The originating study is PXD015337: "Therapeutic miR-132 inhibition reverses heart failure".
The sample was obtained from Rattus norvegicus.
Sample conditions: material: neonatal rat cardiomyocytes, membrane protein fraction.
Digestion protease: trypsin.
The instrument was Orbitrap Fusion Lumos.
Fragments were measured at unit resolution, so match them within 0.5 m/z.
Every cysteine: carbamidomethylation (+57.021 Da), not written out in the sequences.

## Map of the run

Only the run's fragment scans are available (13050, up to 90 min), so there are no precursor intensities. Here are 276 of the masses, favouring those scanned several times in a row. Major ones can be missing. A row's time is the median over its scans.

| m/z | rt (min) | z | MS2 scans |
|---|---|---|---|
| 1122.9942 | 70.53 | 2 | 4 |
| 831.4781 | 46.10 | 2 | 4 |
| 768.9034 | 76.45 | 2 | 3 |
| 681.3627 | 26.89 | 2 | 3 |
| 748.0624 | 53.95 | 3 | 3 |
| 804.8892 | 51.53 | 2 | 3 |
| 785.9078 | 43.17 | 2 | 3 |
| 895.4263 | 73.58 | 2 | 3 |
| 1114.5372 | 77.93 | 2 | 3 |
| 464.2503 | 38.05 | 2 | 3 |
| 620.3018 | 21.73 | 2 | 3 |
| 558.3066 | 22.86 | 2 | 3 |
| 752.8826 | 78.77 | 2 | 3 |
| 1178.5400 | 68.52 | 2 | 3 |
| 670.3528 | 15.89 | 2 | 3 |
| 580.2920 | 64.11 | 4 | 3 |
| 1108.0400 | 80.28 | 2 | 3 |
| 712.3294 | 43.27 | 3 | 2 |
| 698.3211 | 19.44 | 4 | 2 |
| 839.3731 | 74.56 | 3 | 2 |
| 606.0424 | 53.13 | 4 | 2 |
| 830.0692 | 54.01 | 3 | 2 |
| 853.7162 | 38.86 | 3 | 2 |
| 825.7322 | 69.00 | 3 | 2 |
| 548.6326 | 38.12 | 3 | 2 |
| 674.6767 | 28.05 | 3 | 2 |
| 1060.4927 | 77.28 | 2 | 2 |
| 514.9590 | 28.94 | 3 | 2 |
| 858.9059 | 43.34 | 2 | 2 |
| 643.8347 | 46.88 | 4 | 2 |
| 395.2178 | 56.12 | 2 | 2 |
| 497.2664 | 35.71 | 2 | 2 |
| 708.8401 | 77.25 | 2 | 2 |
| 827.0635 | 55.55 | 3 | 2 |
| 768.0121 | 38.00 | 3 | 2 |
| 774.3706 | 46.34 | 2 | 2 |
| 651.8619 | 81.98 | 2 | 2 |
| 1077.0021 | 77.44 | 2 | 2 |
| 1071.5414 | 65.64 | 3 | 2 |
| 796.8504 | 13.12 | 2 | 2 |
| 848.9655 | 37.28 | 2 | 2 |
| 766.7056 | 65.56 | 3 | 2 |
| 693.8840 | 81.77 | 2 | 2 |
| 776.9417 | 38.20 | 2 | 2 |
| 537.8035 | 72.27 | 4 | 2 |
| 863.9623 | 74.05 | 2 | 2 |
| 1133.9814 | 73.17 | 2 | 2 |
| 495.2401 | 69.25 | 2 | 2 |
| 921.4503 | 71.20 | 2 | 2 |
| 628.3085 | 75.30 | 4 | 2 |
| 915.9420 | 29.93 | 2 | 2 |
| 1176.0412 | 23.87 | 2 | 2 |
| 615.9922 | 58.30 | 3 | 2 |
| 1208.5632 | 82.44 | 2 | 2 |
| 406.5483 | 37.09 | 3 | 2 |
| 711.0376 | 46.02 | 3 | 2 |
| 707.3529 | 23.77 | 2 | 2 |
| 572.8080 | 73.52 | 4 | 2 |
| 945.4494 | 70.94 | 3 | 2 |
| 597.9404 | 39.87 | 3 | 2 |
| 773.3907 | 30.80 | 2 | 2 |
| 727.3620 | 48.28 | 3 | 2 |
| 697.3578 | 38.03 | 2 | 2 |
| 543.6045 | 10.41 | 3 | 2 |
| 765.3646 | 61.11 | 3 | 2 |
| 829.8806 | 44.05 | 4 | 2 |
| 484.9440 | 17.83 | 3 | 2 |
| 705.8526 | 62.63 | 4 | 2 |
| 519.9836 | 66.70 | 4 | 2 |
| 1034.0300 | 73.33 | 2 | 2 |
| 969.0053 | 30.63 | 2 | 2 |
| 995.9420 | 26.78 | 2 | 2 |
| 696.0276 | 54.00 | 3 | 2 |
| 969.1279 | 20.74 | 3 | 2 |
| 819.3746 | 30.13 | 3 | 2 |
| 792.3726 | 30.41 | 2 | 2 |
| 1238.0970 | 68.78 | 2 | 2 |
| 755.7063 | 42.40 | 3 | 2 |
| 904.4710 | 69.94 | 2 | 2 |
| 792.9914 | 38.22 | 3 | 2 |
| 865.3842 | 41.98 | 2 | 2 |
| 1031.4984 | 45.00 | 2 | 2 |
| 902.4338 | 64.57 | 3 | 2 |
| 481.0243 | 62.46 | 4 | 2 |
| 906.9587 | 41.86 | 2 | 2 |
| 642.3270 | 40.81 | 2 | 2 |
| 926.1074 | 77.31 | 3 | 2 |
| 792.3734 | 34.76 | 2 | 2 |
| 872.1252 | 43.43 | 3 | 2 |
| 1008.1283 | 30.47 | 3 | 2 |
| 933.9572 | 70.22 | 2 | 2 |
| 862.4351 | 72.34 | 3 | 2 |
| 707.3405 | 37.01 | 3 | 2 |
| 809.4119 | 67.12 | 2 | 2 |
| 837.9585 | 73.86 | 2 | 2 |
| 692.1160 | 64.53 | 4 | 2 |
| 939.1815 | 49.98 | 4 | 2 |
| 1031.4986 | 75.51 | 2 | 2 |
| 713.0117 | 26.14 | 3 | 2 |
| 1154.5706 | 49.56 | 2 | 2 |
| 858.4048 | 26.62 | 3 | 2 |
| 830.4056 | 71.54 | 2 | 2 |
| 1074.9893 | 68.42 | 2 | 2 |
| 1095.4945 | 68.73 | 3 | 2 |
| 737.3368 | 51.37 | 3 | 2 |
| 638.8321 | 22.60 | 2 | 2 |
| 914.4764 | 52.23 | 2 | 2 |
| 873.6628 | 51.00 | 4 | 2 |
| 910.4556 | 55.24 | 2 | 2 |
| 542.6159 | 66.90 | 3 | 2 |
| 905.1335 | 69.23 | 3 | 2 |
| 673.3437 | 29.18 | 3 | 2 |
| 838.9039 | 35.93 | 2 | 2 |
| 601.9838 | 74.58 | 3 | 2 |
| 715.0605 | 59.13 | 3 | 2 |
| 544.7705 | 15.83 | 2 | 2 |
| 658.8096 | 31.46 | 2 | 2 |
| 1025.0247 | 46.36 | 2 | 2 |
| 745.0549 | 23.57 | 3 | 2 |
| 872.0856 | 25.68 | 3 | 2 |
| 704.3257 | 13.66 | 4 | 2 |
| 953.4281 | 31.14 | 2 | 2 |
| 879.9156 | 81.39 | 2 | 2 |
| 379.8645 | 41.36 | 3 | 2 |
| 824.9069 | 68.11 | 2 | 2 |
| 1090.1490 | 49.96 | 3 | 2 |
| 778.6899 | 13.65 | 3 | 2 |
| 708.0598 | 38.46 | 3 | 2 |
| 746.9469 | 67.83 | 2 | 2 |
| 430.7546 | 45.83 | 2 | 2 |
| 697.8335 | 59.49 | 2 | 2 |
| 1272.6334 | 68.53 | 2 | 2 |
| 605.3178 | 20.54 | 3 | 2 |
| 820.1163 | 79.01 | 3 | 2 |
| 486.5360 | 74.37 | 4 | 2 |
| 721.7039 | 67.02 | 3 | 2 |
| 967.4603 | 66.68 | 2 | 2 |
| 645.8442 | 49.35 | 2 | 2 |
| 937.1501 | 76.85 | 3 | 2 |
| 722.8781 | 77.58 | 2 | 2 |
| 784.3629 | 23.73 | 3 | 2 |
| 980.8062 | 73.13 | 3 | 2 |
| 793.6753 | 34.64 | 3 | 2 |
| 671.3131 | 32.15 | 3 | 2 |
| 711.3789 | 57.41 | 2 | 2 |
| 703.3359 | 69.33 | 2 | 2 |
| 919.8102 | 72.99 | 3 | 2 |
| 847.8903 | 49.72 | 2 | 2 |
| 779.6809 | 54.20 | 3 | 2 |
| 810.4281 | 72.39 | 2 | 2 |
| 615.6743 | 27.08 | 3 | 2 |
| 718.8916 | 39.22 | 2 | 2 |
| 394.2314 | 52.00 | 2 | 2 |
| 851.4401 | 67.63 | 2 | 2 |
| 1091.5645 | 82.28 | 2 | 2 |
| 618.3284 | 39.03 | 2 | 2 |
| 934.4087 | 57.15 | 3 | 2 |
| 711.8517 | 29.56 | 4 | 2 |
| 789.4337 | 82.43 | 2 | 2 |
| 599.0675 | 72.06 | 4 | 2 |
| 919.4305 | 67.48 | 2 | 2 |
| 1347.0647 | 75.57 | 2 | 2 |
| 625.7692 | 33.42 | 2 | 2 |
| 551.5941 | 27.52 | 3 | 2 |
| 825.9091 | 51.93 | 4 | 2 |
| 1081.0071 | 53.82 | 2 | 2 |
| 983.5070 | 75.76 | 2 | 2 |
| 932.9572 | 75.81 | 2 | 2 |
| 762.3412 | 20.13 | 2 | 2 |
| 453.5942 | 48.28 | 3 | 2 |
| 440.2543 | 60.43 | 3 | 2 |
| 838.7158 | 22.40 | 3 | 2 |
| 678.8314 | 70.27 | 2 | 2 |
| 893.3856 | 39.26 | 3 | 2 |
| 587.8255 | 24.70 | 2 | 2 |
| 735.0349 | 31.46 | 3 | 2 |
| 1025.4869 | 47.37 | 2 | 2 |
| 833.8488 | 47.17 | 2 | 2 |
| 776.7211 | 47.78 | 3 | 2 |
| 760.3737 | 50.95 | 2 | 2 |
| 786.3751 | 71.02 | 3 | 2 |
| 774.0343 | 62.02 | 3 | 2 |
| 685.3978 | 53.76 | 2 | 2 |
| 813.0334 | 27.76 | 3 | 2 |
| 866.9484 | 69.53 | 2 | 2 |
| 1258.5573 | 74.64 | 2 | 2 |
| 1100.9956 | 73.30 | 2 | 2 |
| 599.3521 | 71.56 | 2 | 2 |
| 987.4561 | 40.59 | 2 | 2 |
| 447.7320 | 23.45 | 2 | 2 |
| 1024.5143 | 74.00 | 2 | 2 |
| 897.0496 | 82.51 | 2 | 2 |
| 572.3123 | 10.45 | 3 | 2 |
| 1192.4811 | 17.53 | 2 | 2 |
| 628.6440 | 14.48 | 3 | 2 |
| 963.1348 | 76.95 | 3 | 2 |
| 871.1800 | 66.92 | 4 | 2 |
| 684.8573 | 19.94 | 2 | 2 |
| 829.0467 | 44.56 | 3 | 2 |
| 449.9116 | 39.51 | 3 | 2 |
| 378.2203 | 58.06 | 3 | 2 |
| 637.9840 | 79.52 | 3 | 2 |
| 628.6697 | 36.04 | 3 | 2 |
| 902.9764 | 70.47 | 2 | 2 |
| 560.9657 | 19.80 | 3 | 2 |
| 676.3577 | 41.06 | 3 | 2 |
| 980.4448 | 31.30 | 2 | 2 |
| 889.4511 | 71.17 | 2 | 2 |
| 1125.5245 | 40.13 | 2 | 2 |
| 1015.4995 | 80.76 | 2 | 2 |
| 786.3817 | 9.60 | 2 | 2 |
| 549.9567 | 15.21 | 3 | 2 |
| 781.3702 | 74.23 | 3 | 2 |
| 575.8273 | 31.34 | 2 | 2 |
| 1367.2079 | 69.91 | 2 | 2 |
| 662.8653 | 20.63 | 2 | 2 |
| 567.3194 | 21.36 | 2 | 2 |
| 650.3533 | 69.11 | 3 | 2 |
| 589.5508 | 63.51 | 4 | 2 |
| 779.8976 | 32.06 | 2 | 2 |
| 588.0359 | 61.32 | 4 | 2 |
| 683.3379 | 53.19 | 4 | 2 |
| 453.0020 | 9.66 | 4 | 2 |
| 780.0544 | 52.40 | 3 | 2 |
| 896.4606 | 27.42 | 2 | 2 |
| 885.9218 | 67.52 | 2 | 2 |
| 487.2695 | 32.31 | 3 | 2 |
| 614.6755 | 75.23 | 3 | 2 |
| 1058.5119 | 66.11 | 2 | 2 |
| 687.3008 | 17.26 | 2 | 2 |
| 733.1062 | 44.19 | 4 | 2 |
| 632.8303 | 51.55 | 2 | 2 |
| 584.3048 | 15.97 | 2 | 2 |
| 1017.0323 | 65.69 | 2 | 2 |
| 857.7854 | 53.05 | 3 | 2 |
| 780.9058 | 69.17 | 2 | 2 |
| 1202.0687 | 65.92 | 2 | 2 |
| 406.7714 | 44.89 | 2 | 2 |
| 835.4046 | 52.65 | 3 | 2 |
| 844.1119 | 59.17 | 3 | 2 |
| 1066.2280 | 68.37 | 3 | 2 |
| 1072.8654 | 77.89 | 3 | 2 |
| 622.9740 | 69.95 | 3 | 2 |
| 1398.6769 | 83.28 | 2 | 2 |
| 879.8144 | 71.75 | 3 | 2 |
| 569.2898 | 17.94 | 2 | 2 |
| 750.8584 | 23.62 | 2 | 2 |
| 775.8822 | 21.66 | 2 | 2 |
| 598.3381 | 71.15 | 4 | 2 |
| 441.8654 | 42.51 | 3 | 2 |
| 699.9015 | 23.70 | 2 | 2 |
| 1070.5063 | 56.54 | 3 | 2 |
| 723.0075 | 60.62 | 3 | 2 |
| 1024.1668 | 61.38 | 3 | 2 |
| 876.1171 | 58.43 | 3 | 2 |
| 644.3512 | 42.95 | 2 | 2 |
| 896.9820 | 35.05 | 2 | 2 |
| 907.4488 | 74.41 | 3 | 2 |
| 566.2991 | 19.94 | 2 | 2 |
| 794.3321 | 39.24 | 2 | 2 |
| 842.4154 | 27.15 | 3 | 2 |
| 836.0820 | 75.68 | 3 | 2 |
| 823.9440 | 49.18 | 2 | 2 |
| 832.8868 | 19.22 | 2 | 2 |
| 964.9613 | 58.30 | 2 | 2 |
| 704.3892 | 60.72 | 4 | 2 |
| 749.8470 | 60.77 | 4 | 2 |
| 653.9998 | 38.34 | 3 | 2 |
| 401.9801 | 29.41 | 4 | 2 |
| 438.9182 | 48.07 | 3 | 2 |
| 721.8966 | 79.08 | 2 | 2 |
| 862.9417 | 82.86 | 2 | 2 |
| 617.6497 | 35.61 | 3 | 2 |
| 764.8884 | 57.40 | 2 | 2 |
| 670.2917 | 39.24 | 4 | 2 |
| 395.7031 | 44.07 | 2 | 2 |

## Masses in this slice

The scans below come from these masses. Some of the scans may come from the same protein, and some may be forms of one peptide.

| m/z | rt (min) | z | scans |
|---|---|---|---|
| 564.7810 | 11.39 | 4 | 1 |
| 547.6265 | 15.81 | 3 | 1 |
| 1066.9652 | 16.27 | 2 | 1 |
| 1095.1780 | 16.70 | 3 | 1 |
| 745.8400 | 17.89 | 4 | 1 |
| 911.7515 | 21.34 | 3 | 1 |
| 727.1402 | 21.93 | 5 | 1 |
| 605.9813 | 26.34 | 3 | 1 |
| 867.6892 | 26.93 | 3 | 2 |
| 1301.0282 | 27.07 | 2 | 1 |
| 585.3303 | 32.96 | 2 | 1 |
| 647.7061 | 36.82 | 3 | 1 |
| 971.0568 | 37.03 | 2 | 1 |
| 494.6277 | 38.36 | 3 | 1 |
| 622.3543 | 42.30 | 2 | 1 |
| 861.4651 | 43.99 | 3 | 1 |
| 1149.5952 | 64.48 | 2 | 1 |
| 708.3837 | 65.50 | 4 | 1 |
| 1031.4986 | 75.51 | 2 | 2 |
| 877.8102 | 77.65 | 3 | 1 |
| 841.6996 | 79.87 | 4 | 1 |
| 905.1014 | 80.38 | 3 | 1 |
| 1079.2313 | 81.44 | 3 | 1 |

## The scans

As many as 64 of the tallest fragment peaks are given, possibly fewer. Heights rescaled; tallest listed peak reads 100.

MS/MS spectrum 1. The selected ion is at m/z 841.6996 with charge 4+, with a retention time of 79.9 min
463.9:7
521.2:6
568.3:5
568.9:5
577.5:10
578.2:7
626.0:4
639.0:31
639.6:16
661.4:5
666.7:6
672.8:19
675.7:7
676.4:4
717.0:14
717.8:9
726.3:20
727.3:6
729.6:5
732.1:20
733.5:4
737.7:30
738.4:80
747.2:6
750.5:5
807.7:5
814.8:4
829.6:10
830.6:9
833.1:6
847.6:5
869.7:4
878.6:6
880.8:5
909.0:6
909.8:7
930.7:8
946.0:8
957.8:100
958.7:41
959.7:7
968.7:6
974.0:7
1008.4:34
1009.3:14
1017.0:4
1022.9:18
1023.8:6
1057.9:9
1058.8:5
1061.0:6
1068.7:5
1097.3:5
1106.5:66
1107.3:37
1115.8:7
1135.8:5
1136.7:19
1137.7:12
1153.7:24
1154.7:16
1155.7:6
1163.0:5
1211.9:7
Potential peptides:
- QGLYDRLPPLPVTPGMEGAGVVVAVGEGVSDRK: almost certain, 99%
Ion assignments:
| m/z | ion |
|---|---|
| 577.5 | b5 or b10^2+ |
| 639.0 | y20^3+ |
| 661.4 | y6 |
| 672.8 | y21^3+ |
| 726.3 | b13^2+ |
| 733.5 | b6 |
| 750.5 | y16^2+ |
| 829.6 | b7-NH3 or y8-H2O |
| 847.6 | y8 |
| 880.8 | y18^2+ |
| 909.0 | y19^2+ |
| 957.8 | y20^2+ |
| 1008.4 | y21^2+ |
| 1022.9 | y30^3+ |
| 1057.9 | y22^2+ |
| 1106.5 | y23^2+ |
| 1135.8 | b10-H2O |
| 1136.7 | b10-NH3 |
| 1137.7 | b10-NH3 isotope |
| 1153.7 | b10 |
| 1154.7 | b10 isotope |

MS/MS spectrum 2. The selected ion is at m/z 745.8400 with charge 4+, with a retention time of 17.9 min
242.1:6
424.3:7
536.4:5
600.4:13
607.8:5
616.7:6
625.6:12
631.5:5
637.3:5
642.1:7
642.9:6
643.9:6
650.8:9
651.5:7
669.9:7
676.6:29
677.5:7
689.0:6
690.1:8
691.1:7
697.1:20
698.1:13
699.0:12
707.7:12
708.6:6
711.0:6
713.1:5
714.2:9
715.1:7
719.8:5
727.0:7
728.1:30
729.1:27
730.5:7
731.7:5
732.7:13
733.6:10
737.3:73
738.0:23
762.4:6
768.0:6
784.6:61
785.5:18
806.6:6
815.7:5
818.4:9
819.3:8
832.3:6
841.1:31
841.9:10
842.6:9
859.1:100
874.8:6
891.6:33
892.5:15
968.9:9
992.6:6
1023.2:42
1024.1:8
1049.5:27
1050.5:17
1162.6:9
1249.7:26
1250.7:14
Potential peptides:
- IKVENEENDQTLSEPGESSKEENCSK: highly likely, 90%
Ion assignments:
| m/z | ion |
|---|---|
| 242.1 | b2 |
| 536.4 | b9^2+ |
| 600.4 | b10^2+ |
| 637.3 | y5 |
| 650.8 | b11^2+ |
| 676.6 | y12^2+ |
| 707.7 | b12^2+ or y19-H2O^3+ |
| 784.6 | y14^2+ |
| 815.7 | b14^2+ |
| 841.1 | y15^2+ |
| 842.6 | b7 |
| 891.6 | y16^2+ |

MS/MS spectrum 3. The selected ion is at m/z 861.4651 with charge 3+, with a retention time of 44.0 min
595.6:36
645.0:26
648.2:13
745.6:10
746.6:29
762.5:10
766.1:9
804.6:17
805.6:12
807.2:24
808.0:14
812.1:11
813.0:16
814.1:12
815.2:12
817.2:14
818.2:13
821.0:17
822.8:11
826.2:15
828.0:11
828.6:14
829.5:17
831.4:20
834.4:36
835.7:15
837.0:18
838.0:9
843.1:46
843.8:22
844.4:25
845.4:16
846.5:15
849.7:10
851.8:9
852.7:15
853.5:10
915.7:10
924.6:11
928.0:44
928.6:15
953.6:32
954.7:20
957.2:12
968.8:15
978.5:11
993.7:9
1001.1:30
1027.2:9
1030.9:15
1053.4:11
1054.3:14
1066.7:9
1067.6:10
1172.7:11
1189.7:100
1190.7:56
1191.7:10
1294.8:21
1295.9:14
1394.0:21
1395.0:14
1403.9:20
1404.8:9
Potential peptides:
- RLVGQGATAVLLDVPNSEGETEAKK: highly likely, 90%
Ion assignments:
| m/z | ion |
|---|---|
| 595.6 | y11^2+ |
| 645.0 | y12^2+ |
| 648.2 | b13^2+ |
| 762.5 | y7 |
| 953.6 | b10 |
| 954.7 | b10 isotope |
| 978.5 | y9 |
| 1066.7 | b11 |
| 1189.7 | y11 |
| 1190.7 | y11 isotope |
| 1294.8 | b13 |
| 1295.9 | b13 isotope |
| 1394.0 | b14 |
| 1395.0 | b14 isotope |

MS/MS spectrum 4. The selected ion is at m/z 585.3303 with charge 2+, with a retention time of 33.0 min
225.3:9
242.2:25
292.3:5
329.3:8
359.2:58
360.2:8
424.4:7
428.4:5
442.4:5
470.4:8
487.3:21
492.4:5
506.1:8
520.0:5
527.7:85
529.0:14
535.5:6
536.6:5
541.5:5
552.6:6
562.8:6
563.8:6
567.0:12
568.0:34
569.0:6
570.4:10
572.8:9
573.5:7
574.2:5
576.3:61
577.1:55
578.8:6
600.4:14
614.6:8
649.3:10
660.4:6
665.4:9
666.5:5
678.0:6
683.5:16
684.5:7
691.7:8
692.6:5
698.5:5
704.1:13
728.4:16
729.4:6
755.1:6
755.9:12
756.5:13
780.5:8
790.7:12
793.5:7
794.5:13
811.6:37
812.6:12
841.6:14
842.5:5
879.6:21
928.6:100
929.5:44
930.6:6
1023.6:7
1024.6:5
Potential peptides:
- LQSLQLQPDK: almost certain, 99%
Ion assignments:
| m/z | ion |
|---|---|
| 225.3 | b2-NH3 |
| 242.2 | b2 |
| 329.3 | b3 |
| 359.2 | y3 |
| 360.2 | y3 isotope |
| 424.4 | b4-H2O |
| 442.4 | b4 |
| 487.3 | y4 |
| 529.0 | y9^2+ |
| 570.4 | b5 |
| 576.3 | p-H2O^2+ |
| 600.4 | y5 |
| 665.4 | b6-H2O |
| 683.5 | b6 |
| 684.5 | b6 isotope |
| 728.4 | y6 |
| 729.4 | y6 isotope |
| 793.5 | b7-H2O |
| 794.5 | b7-NH3 |
| 811.6 | b7 |
| 812.6 | b7 isotope |
| 841.6 | y7 |
| 842.5 | y7 isotope |
| 928.6 | y8 |
| 929.5 | y8 isotope |
| 1023.6 | b9 |
| 1024.6 | b9 isotope |

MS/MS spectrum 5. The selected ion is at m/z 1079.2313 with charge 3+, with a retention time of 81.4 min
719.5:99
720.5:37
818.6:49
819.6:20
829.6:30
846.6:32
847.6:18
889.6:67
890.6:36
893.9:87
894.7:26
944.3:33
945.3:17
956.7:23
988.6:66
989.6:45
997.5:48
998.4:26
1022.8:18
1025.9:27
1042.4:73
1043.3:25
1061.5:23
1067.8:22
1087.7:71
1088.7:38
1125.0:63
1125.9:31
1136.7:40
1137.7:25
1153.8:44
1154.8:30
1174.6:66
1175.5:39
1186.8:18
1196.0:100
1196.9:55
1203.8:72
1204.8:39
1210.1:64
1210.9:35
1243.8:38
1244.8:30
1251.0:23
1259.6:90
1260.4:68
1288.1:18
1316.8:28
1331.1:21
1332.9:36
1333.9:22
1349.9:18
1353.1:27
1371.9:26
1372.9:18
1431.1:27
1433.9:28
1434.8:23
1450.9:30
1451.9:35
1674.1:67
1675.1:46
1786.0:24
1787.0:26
Against scan 1, this peptide measures about 128.10 Da lighter. Recurring here: scan 1's b10. Shifted by that mass, divided by the ion's charge: that scan's y8 to 719.5 (y7 here), y20^2+ to 893.9 (y19^2+ here), y21^2+ to 944.3 (y20^2+ here), y23^2+ to 1042.4 (y22^2+ here).
Potential peptides:
- QGLYDRLPPLPVTPGMEGAGVVVAVGEGVSDR: highly likely, 90%
Ion assignments:
| m/z | ion |
|---|---|
| 719.5 | y7 |
| 720.5 | y7 isotope |
| 818.6 | y8 |
| 819.6 | y8 isotope |
| 829.6 | b7-NH3 |
| 846.6 | b7 |
| 847.6 | b7 isotope |
| 889.6 | y9 |
| 890.6 | y9 isotope |
| 893.9 | y19^2+ |
| 944.3 | y20^2+ |
| 988.6 | y10 |
| 989.6 | y10 isotope |
| 997.5 | b19^2+ |
| 1025.9 | b20^2+ |
| 1042.4 | y22^2+ |
| 1087.7 | y11 |
| 1088.7 | y11 isotope |
| 1125.0 | b22^2+ |
| 1136.7 | b10-NH3 |
| 1137.7 | b10-NH3 isotope |
| 1153.8 | b10 |
| 1154.8 | b10 isotope |
| 1174.6 | b23^2+ |
| 1186.8 | y12 |
| 1196.0 | y25^2+ |
| 1210.1 | b24^2+ |
| 1243.8 | y13 |
| 1244.8 | y13 isotope |
| 1259.6 | b25^2+ |
| 1288.1 | b26^2+ |
| 1349.9 | b12 |
| 1371.9 | y15 |
| 1372.9 | y15 isotope |
| 1433.9 | b13-NH3 |
| 1434.8 | b13-NH3 isotope |
| 1450.9 | b13 |
| 1786.0 | y19 |
| 1787.0 | y19 isotope |

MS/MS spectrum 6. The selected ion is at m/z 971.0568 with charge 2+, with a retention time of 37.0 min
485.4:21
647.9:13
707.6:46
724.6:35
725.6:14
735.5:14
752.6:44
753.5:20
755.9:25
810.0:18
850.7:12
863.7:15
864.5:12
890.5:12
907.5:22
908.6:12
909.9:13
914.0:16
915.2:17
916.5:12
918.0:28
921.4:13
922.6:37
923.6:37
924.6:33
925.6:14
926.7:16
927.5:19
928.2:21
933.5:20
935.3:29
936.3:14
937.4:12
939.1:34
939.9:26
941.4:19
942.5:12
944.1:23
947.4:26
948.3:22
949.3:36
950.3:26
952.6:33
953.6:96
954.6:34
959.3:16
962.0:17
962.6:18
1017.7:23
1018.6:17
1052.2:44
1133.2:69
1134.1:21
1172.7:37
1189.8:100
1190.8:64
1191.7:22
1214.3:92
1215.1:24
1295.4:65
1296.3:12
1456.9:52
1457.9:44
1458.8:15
Potential peptides:
- LQSRPAVPPAPGPGQVTLR: about even, 60%
Ion assignments:
| m/z | ion |
|---|---|
| 485.4 | b4 |
| 735.5 | b7-NH3 |
| 752.6 | b7 |
| 753.5 | b7 isotope |
| 850.7 | y17^2+ |
| 907.5 | y9-NH3 |
| 908.6 | y9-NH3 isotope |
| 924.6 | y9 |
| 925.6 | y9 isotope |
| 962.0 | p-H2O^2+ |
| 1017.7 | b10 |
| 1018.6 | b10 isotope |
| 1189.8 | y12 |
| 1190.8 | y12 isotope |
| 1456.9 | y15 |
| 1457.9 | y15 isotope |

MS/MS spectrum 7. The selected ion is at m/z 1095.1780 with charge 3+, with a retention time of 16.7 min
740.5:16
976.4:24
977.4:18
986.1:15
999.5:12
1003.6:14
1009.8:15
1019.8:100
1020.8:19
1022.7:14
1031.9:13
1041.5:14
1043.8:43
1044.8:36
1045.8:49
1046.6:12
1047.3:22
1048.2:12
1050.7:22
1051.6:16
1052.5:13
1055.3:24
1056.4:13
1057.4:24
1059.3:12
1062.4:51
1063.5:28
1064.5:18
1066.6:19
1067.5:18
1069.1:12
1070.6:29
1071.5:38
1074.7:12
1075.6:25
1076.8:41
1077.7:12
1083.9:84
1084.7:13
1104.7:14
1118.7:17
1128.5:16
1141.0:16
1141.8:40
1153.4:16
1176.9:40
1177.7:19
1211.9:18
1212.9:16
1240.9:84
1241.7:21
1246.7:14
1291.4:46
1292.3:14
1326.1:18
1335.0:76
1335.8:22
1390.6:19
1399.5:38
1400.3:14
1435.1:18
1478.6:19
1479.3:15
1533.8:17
Potential peptides:
- AGEASAESTGAADGAPQEEGEAKKTEAPAAGPEAK: highly likely, 90%
Ion assignments:
| m/z | ion |
|---|---|
| 740.5 | y8 |
| 1003.6 | b12 |
| 1019.8 | y20^2+ |
| 1041.5 | y11 |
| 1055.3 | y21^2+ |
| 1071.5 | y34^3+ |
| 1083.9 | y22^2+ |
| 1141.0 | y23^2+ |
| 1176.9 | y24^2+ |
| 1240.9 | y26^2+ |
| 1246.7 | b15 |
| 1291.4 | y27^2+ |
| 1335.0 | y28^2+ |
| 1399.5 | y29^2+ |
| 1533.8 | b33^2+ |

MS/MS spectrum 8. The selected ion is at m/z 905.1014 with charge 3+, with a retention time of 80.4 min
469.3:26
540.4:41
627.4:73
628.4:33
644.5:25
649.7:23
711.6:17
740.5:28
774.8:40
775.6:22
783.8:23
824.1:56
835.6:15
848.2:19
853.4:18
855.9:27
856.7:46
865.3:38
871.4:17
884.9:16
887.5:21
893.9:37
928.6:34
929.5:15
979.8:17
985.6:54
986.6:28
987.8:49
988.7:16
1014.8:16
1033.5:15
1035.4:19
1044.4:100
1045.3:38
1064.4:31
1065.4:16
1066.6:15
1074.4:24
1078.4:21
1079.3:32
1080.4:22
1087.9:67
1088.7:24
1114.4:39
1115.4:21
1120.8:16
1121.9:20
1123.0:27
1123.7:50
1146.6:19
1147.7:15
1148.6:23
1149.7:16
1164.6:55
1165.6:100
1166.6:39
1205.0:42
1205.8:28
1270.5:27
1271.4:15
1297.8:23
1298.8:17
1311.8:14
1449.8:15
Potential peptides:
- HNLGVQDAPTIAFGGSYGGMLSAYMR: almost certain, 99%
Ion assignments:
| m/z | ion |
|---|---|
| 469.3 | y3 |
| 540.4 | y4 |
| 627.4 | y5 |
| 628.4 | y5 isotope |
| 711.6 | b14^2+ |
| 740.5 | y6 |
| 835.6 | b8 |
| 865.3 | b17^2+ |
| 871.4 | y7 |
| 893.9 | b18^2+ |
| 928.6 | y8 |
| 929.5 | y8 isotope |
| 985.6 | y9 |
| 986.6 | y9 isotope |
| 987.8 | b20^2+ |
| 1044.4 | b21^2+ |
| 1087.9 | b22^2+ |
| 1146.6 | b11 or y22^2+ |
| 1148.6 | y10 |
| 1149.7 | y10 isotope |
| 1205.0 | b24^2+ |
| 1270.5 | b25^2+ |

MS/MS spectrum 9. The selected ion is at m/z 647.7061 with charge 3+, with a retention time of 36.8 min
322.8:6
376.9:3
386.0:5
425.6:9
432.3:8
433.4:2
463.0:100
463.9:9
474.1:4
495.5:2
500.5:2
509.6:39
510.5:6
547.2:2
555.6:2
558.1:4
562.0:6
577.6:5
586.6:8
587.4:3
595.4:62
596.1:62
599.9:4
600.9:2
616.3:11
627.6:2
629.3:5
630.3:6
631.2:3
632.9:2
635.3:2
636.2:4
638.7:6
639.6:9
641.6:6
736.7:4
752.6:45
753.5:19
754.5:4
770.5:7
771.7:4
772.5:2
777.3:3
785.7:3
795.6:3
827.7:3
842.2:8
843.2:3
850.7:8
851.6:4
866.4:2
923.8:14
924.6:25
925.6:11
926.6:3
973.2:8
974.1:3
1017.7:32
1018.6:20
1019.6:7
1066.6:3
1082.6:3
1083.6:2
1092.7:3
Potential peptides:
- LQSRPAVPPAPGPGQVTLR: almost certain, 99%
Ion assignments:
| m/z | ion |
|---|---|
| 425.6 | b8^2+ |
| 463.0 | y9^2+ |
| 509.6 | b10^2+ |
| 586.6 | b12^2+ or y12-H2O^2+ |
| 595.4 | y12^2+ |
| 616.3 | y5 |
| 752.6 | b7 |
| 770.5 | y7 |
| 771.7 | y7 isotope |
| 850.7 | y17^2+ |
| 924.6 | y9 |
| 925.6 | y9 isotope |
| 1017.7 | b10 |
| 1018.6 | b10 isotope |
| 1092.7 | y11 |

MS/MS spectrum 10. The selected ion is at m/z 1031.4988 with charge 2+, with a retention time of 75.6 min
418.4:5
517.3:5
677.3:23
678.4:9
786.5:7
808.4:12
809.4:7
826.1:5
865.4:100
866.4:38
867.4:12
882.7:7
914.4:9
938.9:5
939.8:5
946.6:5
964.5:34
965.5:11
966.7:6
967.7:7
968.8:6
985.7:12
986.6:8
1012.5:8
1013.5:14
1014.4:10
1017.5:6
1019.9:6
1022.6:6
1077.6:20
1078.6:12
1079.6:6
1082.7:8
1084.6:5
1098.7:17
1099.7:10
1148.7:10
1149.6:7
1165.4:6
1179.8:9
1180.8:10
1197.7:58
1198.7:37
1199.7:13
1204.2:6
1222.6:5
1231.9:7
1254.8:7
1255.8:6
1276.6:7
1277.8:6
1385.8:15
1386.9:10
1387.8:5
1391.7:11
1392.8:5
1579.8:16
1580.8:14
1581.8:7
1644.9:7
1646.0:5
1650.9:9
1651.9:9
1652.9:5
Potential peptides:
- GQLIAGMDQALVGMCVNER: almost certain, 99%
Ion assignments:
| m/z | ion |
|---|---|
| 418.4 | y3 |
| 517.3 | y4 |
| 677.3 | y5 |
| 678.4 | y5 isotope |
| 786.5 | b8 |
| 808.4 | y6 |
| 809.4 | y6 isotope |
| 826.1 | y15^2+ |
| 865.4 | y7 |
| 866.4 | y7 isotope |
| 882.7 | y16^2+ |
| 914.4 | b9 |
| 946.6 | y8-H2O |
| 964.5 | y8 |
| 965.5 | y8 isotope |
| 967.7 | b10-H2O |
| 985.7 | b10 |
| 986.6 | b10 isotope |
| 1022.6 | p-H2O^2+ |
| 1077.6 | y9 |
| 1078.6 | y9 isotope |
| 1098.7 | b11 |
| 1099.7 | b11 isotope |
| 1148.7 | y10 |
| 1149.6 | y10 isotope |
| 1179.8 | b12-H2O |
| 1180.8 | b12-NH3 |
| 1197.7 | b12 |
| 1198.7 | b12 isotope |
| 1254.8 | b13 |
| 1255.8 | b13 isotope |
| 1276.6 | y11 |
| 1277.8 | y11 isotope |
| 1385.8 | b14 |
| 1386.9 | b14 isotope |
| 1391.7 | y12 |
| 1392.8 | y12 isotope |
| 1579.8 | y14 |
| 1580.8 | y14 isotope |
| 1644.9 | b16 |
| 1646.0 | b16 isotope |
| 1650.9 | y15 |
| 1651.9 | y15 isotope |

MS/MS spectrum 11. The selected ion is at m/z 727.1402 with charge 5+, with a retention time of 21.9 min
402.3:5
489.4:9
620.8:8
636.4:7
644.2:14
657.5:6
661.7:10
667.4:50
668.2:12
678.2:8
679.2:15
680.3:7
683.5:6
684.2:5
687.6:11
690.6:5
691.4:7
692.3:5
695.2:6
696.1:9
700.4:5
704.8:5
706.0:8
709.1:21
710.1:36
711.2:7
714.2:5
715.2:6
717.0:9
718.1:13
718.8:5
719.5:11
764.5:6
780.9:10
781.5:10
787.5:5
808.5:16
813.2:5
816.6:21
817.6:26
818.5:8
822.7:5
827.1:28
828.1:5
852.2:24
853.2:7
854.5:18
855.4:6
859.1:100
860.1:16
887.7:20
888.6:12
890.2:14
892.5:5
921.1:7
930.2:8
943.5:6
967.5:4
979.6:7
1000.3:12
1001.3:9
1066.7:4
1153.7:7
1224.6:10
Potential peptides:
- AEGAGTEEEGTQKESEPQAAADATEVKESAEEKPK: about even, 60%
Ion assignments:
| m/z | ion |
|---|---|
| 667.4 | y19^3+ |
| 683.5 | y6-H2O |
| 710.1 | y20^3+ |
| 780.9 | y14^2+ |
| 816.6 | y15^2+ |
| 817.6 | b16^2+ |
| 852.2 | y16^2+ |
| 887.7 | y17^2+ |
| 930.2 | b18^2+ |
| 1000.3 | y19^2+ or y28-H2O^3+ |

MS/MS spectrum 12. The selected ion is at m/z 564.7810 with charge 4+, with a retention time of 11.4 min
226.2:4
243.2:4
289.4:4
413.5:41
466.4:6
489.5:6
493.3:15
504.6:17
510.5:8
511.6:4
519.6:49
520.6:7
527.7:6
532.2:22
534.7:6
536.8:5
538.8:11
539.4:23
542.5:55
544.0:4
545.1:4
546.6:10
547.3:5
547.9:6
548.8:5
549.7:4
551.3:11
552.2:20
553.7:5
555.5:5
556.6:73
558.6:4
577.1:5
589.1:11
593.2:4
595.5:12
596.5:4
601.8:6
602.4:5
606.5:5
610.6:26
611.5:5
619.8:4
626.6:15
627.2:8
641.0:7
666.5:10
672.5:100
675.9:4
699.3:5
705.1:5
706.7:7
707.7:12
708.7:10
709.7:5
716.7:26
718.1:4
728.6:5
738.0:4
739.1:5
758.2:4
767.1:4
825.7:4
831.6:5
Potential peptides:
- NQHLINQQKDPDTEEYRK: almost certain, 99%
Ion assignments:
| m/z | ion |
|---|---|
| 243.2 | b2 |
| 413.5 | y6^2+ |
| 493.3 | b4 |
| 519.6 | y8^2+ |
| 551.3 | y13^3+ |
| 595.5 | y4 |
| 596.5 | y4 isotope |
| 606.5 | b5 |
| 610.6 | b10^2+ |
| 626.6 | y15^3+ |
| 672.5 | y16^3+ |
| 716.7 | b12^2+ |

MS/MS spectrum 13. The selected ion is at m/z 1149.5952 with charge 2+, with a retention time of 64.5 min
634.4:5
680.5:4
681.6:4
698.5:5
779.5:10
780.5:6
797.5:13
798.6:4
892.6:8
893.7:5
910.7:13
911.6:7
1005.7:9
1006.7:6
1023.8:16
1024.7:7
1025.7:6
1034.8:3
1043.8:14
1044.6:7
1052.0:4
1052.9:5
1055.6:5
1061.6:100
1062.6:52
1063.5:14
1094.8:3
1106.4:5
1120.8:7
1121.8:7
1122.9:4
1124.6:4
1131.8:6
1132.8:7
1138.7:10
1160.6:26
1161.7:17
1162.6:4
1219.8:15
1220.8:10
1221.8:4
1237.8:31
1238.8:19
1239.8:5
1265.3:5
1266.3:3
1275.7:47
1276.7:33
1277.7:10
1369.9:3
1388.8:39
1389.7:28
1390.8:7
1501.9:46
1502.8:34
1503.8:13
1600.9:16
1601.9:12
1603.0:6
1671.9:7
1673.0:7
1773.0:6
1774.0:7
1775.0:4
Potential peptides:
- LVGQGATAVLLDVPNSEGETEAK: highly likely, 90%
Ion assignments:
| m/z | ion |
|---|---|
| 634.4 | y6 |
| 680.5 | b8-H2O |
| 698.5 | b8 |
| 779.5 | b9-H2O |
| 797.5 | b9 |
| 798.6 | b9 isotope |
| 892.6 | b10-H2O |
| 910.7 | b10 |
| 911.6 | b10 isotope |
| 1005.7 | b11-H2O |
| 1023.8 | b11 |
| 1024.7 | b11 isotope |
| 1043.8 | y21^2+ |
| 1061.6 | y10 |
| 1062.6 | y10 isotope |
| 1120.8 | b12-H2O |
| 1121.8 | b12-NH3 |
| 1122.9 | b12-NH3 isotope |
| 1138.7 | b12 |
| 1160.6 | y11 |
| 1161.7 | y11 isotope |
| 1219.8 | b13-H2O |
| 1237.8 | b13 |
| 1238.8 | b13 isotope |
| 1275.7 | y12 |
| 1276.7 | y12 isotope |
| 1388.8 | y13 |
| 1389.7 | y13 isotope |
| 1501.9 | y14 |
| 1502.8 | y14 isotope |
| 1600.9 | y15 |
| 1601.9 | y15 isotope |
| 1671.9 | y16 |
| 1673.0 | y16 isotope |
| 1773.0 | y17 |
| 1774.0 | y17 isotope |

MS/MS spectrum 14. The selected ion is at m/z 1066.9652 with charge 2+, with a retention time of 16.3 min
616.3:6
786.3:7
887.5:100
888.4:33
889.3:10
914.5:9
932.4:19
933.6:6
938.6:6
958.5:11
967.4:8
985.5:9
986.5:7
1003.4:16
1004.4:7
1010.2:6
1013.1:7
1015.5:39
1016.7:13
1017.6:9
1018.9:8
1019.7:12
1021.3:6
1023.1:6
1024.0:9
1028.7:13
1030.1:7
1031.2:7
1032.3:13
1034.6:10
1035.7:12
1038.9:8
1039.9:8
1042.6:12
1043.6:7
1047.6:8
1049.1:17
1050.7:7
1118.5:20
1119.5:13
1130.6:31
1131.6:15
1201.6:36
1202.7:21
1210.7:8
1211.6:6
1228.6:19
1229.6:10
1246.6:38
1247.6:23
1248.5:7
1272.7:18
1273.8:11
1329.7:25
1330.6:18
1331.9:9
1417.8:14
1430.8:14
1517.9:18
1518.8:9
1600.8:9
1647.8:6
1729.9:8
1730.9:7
Potential peptides:
- AGEASAESTGAADGAPQEEGEAK: almost certain, 99%
Ion assignments:
| m/z | ion |
|---|---|
| 616.3 | b7 |
| 786.3 | b9-H2O |
| 887.5 | y8 |
| 888.4 | y8 isotope |
| 914.5 | b11-H2O |
| 932.4 | b11 |
| 933.6 | b11 isotope |
| 938.6 | y20^2+ |
| 958.5 | y9 |
| 985.5 | b12-H2O |
| 986.5 | b12-H2O isotope |
| 1003.4 | b12 or y21^2+ |
| 1015.5 | y10 |
| 1016.7 | y10 isotope |
| 1118.5 | b13 |
| 1119.5 | b13 isotope |
| 1130.6 | y11 |
| 1131.6 | y11 isotope |
| 1201.6 | y12 |
| 1202.7 | y12 isotope |
| 1228.6 | b15-H2O |
| 1229.6 | b15-H2O isotope |
| 1246.6 | b15 |
| 1247.6 | b15 isotope |
| 1272.7 | y13 |
| 1273.8 | y13 isotope |
| 1329.7 | y14 |
| 1330.6 | y14 isotope |
| 1430.8 | y15 |
| 1517.9 | y16 |
| 1518.8 | y16 isotope |
| 1600.8 | b18 |
| 1729.9 | b19 |
| 1730.9 | b19 isotope |

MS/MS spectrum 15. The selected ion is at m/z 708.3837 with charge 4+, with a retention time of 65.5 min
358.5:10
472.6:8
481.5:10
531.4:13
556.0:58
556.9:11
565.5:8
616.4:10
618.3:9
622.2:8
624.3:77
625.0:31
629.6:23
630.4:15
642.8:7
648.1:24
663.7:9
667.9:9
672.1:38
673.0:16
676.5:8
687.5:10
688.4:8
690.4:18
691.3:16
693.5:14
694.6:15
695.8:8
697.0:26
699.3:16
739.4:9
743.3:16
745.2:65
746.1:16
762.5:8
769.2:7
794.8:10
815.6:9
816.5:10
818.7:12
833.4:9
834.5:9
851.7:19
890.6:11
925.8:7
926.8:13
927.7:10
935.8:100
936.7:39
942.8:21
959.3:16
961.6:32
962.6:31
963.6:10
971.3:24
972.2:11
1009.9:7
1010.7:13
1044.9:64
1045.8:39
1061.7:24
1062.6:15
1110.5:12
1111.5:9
Potential peptides:
- KLGGNCIFAPANVTSEKEVQAALTLAK: almost certain, 99%
Ion assignments:
| m/z | ion |
|---|---|
| 481.5 | b9^2+ |
| 565.5 | b11^2+ |
| 616.4 | y6 |
| 622.2 | b12^2+ |
| 624.3 | y18^3+ |
| 672.1 | b13^2+ |
| 687.5 | y7 |
| 694.6 | y13^2+ |
| 743.3 | b7 |
| 745.2 | y14^2+ |
| 815.6 | y8 |
| 851.7 | y16^2+ |
| 890.6 | b8 |
| 935.8 | y18^2+ |
| 959.3 | b18^2+ |
| 961.6 | b9 |
| 971.3 | y19^2+ |
| 1044.9 | y20^2+ |

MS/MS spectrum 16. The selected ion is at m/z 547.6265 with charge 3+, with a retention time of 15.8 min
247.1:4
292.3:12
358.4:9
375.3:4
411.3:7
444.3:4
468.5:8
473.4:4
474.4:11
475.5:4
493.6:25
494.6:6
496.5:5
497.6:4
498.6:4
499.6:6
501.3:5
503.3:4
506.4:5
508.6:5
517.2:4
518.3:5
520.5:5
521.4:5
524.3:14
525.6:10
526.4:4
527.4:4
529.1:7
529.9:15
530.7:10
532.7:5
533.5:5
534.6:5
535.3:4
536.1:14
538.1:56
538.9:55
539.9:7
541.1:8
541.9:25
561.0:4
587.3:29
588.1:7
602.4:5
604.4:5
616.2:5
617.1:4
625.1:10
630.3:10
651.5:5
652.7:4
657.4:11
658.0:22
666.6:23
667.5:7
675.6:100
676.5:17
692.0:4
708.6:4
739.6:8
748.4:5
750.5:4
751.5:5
Potential peptides:
- YKTQFEELKAQQK: almost certain, 99%
Ion assignments:
| m/z | ion |
|---|---|
| 292.3 | b2 |
| 358.4 | y6^2+ |
| 474.4 | y4 |
| 475.5 | y4 isotope |
| 541.9 | p-H2O^3+ |
| 602.4 | y5 |
| 625.1 | y10^2+ |
| 675.6 | y11^2+ |
| 739.6 | y12^2+ |

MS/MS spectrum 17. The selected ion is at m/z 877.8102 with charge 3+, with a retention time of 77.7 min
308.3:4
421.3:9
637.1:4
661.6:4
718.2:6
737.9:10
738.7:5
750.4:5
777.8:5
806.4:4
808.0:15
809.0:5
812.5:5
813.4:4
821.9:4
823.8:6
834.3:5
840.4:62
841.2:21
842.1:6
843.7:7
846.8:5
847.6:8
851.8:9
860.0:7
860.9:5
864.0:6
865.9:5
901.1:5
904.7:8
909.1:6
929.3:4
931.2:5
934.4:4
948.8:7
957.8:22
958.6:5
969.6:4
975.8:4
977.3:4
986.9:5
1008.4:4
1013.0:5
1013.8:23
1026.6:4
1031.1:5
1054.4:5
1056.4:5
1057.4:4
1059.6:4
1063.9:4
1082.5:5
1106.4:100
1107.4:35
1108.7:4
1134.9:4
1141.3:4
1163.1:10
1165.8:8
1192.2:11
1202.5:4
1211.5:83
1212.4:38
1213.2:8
Compared with scan 1, the neutral mass is about 732.36 Da lighter. Recurring here: scan 1's y8, y19^2+, y20^2+ and y23^2+. Shifted by that mass: that scan's b10 to 421.3 (b4 here).
Potential peptides:
- LPPLPVTPGMEGAGVVVAVGEGVSDRK: highly likely, 90%
Ion assignments:
| m/z | ion |
|---|---|
| 308.3 | b3 |
| 421.3 | b4 |
| 737.9 | y23^3+ |
| 808.0 | b17^2+ or y25^3+ |
| 840.4 | y26^3+ |
| 847.6 | y8 |
| 909.1 | y19^2+ |
| 957.8 | y20^2+ |
| 1106.4 | y23^2+ |
| 1211.5 | y25^2+ |

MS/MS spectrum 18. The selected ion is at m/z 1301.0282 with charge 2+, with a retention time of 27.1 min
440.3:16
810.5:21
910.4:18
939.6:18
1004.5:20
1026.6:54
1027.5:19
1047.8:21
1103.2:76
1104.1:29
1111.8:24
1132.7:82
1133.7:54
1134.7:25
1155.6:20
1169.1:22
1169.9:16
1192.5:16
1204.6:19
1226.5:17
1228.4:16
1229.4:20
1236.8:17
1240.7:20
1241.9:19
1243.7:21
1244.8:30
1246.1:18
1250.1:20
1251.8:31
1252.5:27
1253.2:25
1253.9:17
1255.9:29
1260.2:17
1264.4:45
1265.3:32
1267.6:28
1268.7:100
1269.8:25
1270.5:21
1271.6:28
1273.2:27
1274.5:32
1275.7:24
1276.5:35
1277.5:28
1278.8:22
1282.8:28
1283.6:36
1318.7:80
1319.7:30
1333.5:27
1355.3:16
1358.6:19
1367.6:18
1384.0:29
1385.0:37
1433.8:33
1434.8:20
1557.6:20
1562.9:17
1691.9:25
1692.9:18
Potential peptides:
- YTDQSGEEEEDYESEEQIQHR: almost certain, 99%
Ion assignments:
| m/z | ion |
|---|---|
| 440.3 | y3 |
| 810.5 | y6 |
| 910.4 | b8 |
| 939.6 | y7 |
| 1026.6 | y8 |
| 1027.5 | y8 isotope |
| 1047.8 | y17^2+ |
| 1111.8 | y18^2+ |
| 1155.6 | y9 |
| 1169.1 | y19^2+ |
| 1283.6 | b11 |
| 1318.7 | y10 |
| 1319.7 | y10 isotope |
| 1433.8 | y11 |
| 1434.8 | y11 isotope |
| 1557.6 | b13-H2O |
| 1562.9 | y12 |
| 1691.9 | y13 |
| 1692.9 | y13 isotope |

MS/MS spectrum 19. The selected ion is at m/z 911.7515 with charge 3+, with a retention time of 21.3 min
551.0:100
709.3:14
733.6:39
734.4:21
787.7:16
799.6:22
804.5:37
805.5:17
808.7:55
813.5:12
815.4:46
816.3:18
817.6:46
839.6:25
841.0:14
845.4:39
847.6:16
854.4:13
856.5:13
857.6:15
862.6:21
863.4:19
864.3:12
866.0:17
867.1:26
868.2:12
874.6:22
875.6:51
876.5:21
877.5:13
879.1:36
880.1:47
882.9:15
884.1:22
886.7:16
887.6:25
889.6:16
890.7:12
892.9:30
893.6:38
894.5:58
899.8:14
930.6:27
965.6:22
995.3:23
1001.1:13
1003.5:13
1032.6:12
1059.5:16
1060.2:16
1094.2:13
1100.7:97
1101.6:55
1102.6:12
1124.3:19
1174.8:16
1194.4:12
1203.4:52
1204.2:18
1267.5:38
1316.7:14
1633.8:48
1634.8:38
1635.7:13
Potential peptides:
- AEGAGTEEEGTQKESEPQAAADATEVK: almost certain, 99%
Ion assignments:
| m/z | ion |
|---|---|
| 551.0 | y11^2+ |
| 709.3 | b14^2+ |
| 733.6 | y7 |
| 734.4 | y7 isotope |
| 787.7 | y15^2+ |
| 804.5 | y8 |
| 805.5 | y8 isotope |
| 808.7 | b16-H2O^2+ |
| 817.6 | b16^2+ |
| 845.4 | y25^3+ |
| 856.5 | b9-H2O |
| 866.0 | b17^2+ |
| 874.6 | b9 |
| 875.6 | y9 |
| 876.5 | y9 isotope |
| 965.6 | b19^2+ |
| 995.3 | y19^2+ |
| 1001.1 | b20^2+ |
| 1003.5 | y10 |
| 1032.6 | b11 |
| 1094.2 | b22^2+ |
| 1100.7 | y11 |
| 1101.6 | y11 isotope |
| 1124.3 | y21^2+ |
| 1174.8 | y22^2+ |
| 1203.4 | y23^2+ |
| 1267.5 | y25^2+ |
| 1316.7 | y13 |
| 1633.8 | b16 |
| 1634.8 | b16 isotope |

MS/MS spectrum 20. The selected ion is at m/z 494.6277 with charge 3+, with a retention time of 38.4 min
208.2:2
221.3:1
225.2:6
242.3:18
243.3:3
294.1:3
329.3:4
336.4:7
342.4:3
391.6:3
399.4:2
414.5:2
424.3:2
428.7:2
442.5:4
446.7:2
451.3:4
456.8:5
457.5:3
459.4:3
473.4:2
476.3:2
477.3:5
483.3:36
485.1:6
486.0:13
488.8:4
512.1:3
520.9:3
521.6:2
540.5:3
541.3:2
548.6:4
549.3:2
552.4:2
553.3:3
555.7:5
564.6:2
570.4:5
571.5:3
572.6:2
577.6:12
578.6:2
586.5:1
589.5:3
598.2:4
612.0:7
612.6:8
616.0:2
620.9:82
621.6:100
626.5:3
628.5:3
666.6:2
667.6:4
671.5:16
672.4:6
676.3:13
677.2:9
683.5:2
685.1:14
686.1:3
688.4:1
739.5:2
Relative to scan 4, the neutral mass is about 312.22 Da heavier. The peaks in common include scan 4's b2, b3, b5 and b6. Shifted by that mass, divided by the ion's charge: scan 4's y3 to 671.5 (y6 here), y9^2+ to 685.1 (y12^2+ here).
Potential peptides:
- LQSLQLQPDKAKL: almost certain, 99%
Ion assignments:
| m/z | ion |
|---|---|
| 242.3 | b2 |
| 329.3 | b3 |
| 459.4 | y4 |
| 570.4 | b5 |
| 577.6 | y10^2+ |
| 620.9 | y11^2+ |
| 671.5 | y6 |
| 672.4 | y6 isotope |
| 676.3 | b12^2+ or y12-H2O^2+ |
| 683.5 | b6 |
| 685.1 | y12^2+ |

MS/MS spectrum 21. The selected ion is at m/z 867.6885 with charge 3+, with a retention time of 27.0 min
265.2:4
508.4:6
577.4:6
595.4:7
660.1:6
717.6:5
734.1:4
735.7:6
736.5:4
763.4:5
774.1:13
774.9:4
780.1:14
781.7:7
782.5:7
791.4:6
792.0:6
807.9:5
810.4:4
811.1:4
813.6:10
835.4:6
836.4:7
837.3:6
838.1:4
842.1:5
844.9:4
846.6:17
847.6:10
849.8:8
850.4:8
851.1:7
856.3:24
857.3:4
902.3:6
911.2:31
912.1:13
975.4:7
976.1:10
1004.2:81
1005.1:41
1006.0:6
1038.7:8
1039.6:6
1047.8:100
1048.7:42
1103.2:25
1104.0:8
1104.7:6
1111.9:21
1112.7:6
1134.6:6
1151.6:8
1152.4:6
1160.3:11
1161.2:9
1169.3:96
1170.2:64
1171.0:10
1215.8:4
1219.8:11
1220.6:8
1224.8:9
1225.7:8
Same neutral mass as scan 18, at another charge and at about the same time. Recurring here: scan 18's y6, y17^2+, y18^2+ and y19^2+.
Potential peptides:
- YTDQSGEEEEDYESEEQIQHR: almost certain, 99%
Ion assignments:
| m/z | ion |
|---|---|
| 265.2 | b2 |
| 508.4 | b4 |
| 595.4 | b5 |
| 660.1 | y10^2+ |
| 810.4 | y6 |
| 813.6 | y20^3+ |
| 846.6 | y13^2+ |
| 911.2 | y14^2+ |
| 975.4 | y15^2+ |
| 1004.2 | y16^2+ |
| 1047.8 | y17^2+ |
| 1111.9 | y18^2+ |
| 1160.3 | y19-H2O^2+ or y19-NH3^2+ |
| 1169.3 | y19^2+ |
| 1219.8 | y20^2+ |

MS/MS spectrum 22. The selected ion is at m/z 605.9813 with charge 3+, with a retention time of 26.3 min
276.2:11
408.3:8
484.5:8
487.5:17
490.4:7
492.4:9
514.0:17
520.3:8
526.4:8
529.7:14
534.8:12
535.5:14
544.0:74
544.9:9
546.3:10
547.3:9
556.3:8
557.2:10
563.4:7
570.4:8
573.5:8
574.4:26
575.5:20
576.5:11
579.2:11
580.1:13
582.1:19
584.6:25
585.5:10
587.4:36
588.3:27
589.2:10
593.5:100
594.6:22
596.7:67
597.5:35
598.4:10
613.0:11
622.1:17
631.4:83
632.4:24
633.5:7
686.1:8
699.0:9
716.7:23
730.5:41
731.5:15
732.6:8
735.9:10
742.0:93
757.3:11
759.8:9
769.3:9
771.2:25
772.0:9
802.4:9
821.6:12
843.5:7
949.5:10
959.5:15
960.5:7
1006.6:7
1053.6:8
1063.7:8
Potential peptides:
- TGRDQASEQLVGGQLTR: almost certain, 99%
Ion assignments:
| m/z | ion |
|---|---|
| 276.2 | y2 |
| 487.5 | b9^2+ |
| 544.0 | b10^2+ |
| 556.3 | y5-H2O |
| 574.4 | y5 |
| 593.5 | b11^2+ |
| 613.0 | b12-H2O^2+ |
| 622.1 | b12^2+ |
| 631.4 | y6 |
| 632.4 | y6 isotope |
| 730.5 | y7 |
| 731.5 | y7 isotope |
| 771.2 | b15^2+ |
| 821.6 | b16^2+ |
| 843.5 | y8 |

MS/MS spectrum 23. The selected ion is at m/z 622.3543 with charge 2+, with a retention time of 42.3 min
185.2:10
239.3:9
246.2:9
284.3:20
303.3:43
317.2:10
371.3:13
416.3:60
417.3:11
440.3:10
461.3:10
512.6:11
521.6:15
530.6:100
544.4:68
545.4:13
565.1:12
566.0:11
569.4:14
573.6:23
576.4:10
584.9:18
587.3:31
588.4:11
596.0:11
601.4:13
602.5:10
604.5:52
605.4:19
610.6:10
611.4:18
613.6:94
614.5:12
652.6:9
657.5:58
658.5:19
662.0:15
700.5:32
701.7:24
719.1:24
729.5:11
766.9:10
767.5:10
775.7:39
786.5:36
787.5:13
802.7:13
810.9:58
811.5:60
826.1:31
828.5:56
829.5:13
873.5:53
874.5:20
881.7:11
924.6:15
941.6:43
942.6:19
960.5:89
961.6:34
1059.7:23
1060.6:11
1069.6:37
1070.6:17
Potential peptides:
- LAVSSELQIQR: almost certain, 99%
Ion assignments:
| m/z | ion |
|---|---|
| 185.2 | b2 |
| 284.3 | b3 |
| 303.3 | y2 |
| 371.3 | b4 |
| 416.3 | y3 |
| 417.3 | y3 isotope |
| 440.3 | b5-H2O |
| 530.6 | y9^2+ |
| 544.4 | y4 |
| 545.4 | y4 isotope |
| 569.4 | b6-H2O |
| 587.3 | b6 |
| 588.4 | b6 isotope |
| 613.6 | p-H2O^2+ |
| 657.5 | y5 |
| 658.5 | y5 isotope |
| 700.5 | b7 |
| 786.5 | y6 |
| 787.5 | y6 isotope |
| 828.5 | b8 |
| 829.5 | b8 isotope |
| 873.5 | y7 |
| 874.5 | y7 isotope |
| 924.6 | b9-NH3 |
| 941.6 | b9 |
| 942.6 | b9 isotope |
| 960.5 | y8 |
| 961.6 | y8 isotope |
| 1059.7 | y9 |
| 1060.6 | y9 isotope |
| 1069.6 | b10 |
| 1070.6 | b10 isotope |

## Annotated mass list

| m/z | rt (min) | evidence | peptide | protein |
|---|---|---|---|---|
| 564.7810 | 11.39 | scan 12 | NQHLINQQKDPDTEEYRK | Tpr |
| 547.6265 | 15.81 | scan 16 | YKTQFEELKAQQK | Tpr |
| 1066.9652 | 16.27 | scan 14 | AGEASAESTGAADGAPQEEGEAK | Basp1 |
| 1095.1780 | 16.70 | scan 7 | AGEASAESTGAADGAPQEEGEAKKTEAPAAGPEAK | Basp1 |
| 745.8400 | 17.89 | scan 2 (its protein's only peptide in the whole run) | IKVENEENDQTLSEPGESSKEENCSK | Sfr1 (rests on one peptide) |
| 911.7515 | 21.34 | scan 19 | AEGAGTEEEGTQKESEPQAAADATEVK | Basp1 |
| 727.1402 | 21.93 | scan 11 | AEGAGTEEEGTQKESEPQAAADATEVKESAEEKPK (uncertain) | Basp1, if the peptide is right |
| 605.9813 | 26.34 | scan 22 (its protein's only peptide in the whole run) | TGRDQASEQLVGGQLTR | Mogs (rests on one peptide) |
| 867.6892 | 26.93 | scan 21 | YTDQSGEEEEDYESEEQIQHR | Coq9 |
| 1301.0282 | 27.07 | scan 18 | YTDQSGEEEEDYESEEQIQHR | Coq9 |
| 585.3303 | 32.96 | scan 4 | LQSLQLQPDK | Scp2 |
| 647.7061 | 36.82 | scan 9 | LQSRPAVPPAPGPGQVTLR | Vat1 |
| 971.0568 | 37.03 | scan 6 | LQSRPAVPPAPGPGQVTLR (uncertain) | Vat1, if the peptide is right |
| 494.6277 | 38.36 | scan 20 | LQSLQLQPDKAKL | Scp2 |
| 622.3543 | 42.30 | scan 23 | LAVSSELQIQR | Fkbp9 |
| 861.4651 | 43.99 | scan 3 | RLVGQGATAVLLDVPNSEGETEAKK | Hsd17b10 |
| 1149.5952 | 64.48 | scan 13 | LVGQGATAVLLDVPNSEGETEAK | Hsd17b10 |
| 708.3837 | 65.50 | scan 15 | KLGGNCIFAPANVTSEKEVQAALTLAK | Hsd17b10 |
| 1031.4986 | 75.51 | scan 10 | GQLIAGMDQALVGMCVNER | Fkbp9 |
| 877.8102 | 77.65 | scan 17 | LPPLPVTPGMEGAGVVVAVGEGVSDRK | Vat1 |
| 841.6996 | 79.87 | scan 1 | QGLYDRLPPLPVTPGMEGAGVVVAVGEGVSDRK | Vat1 |
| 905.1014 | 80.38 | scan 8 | HNLGVQDAPTIAFGGSYGGMLSAYMR | Dpp7 |
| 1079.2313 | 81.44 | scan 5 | QGLYDRLPPLPVTPGMEGAGVVVAVGEGVSDR | Vat1 |

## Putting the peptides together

- Scans 1, 5, 9 and 17: 4 peptides of Synaptic vesicle membrane protein VAT-1 homolog (Vat1, Q3MIE4). These scans cover residues 75-93 and 108-140 of its 404 residues. Scan 6 may belong here too.
- Scans 3, 13 and 15: 3 peptides of 3-hydroxyacyl-CoA dehydrogenase type-2 (Hsd17b10, O70351). These scans cover residues 29-79 of its 261 residues.
- Scans 4 and 20: 2 peptides of Sterol carrier protein 2 (Scp2, P11915). These scans cover residues 535-547 of its 547 residues.
- Scans 7, 14 and 19: 3 peptides of Brain acid soluble protein 1 (Basp1, Q05175). These scans cover residues 26-52 and 123-157 of its 220 residues. Scan 11 may belong here too.
- Scans 10 and 23: 2 peptides of Peptidyl-prolyl cis-trans isomerase FKBP9 (Fkbp9, Q66H94). These scans cover residues 30-40 and 88-106 of its 570 residues.
- Scans 12 and 16: 2 peptides of Nucleoprotein TPR (Tpr, F1MA98). These scans cover residues 1339-1356 and 1441-1453 of its 2360 residues.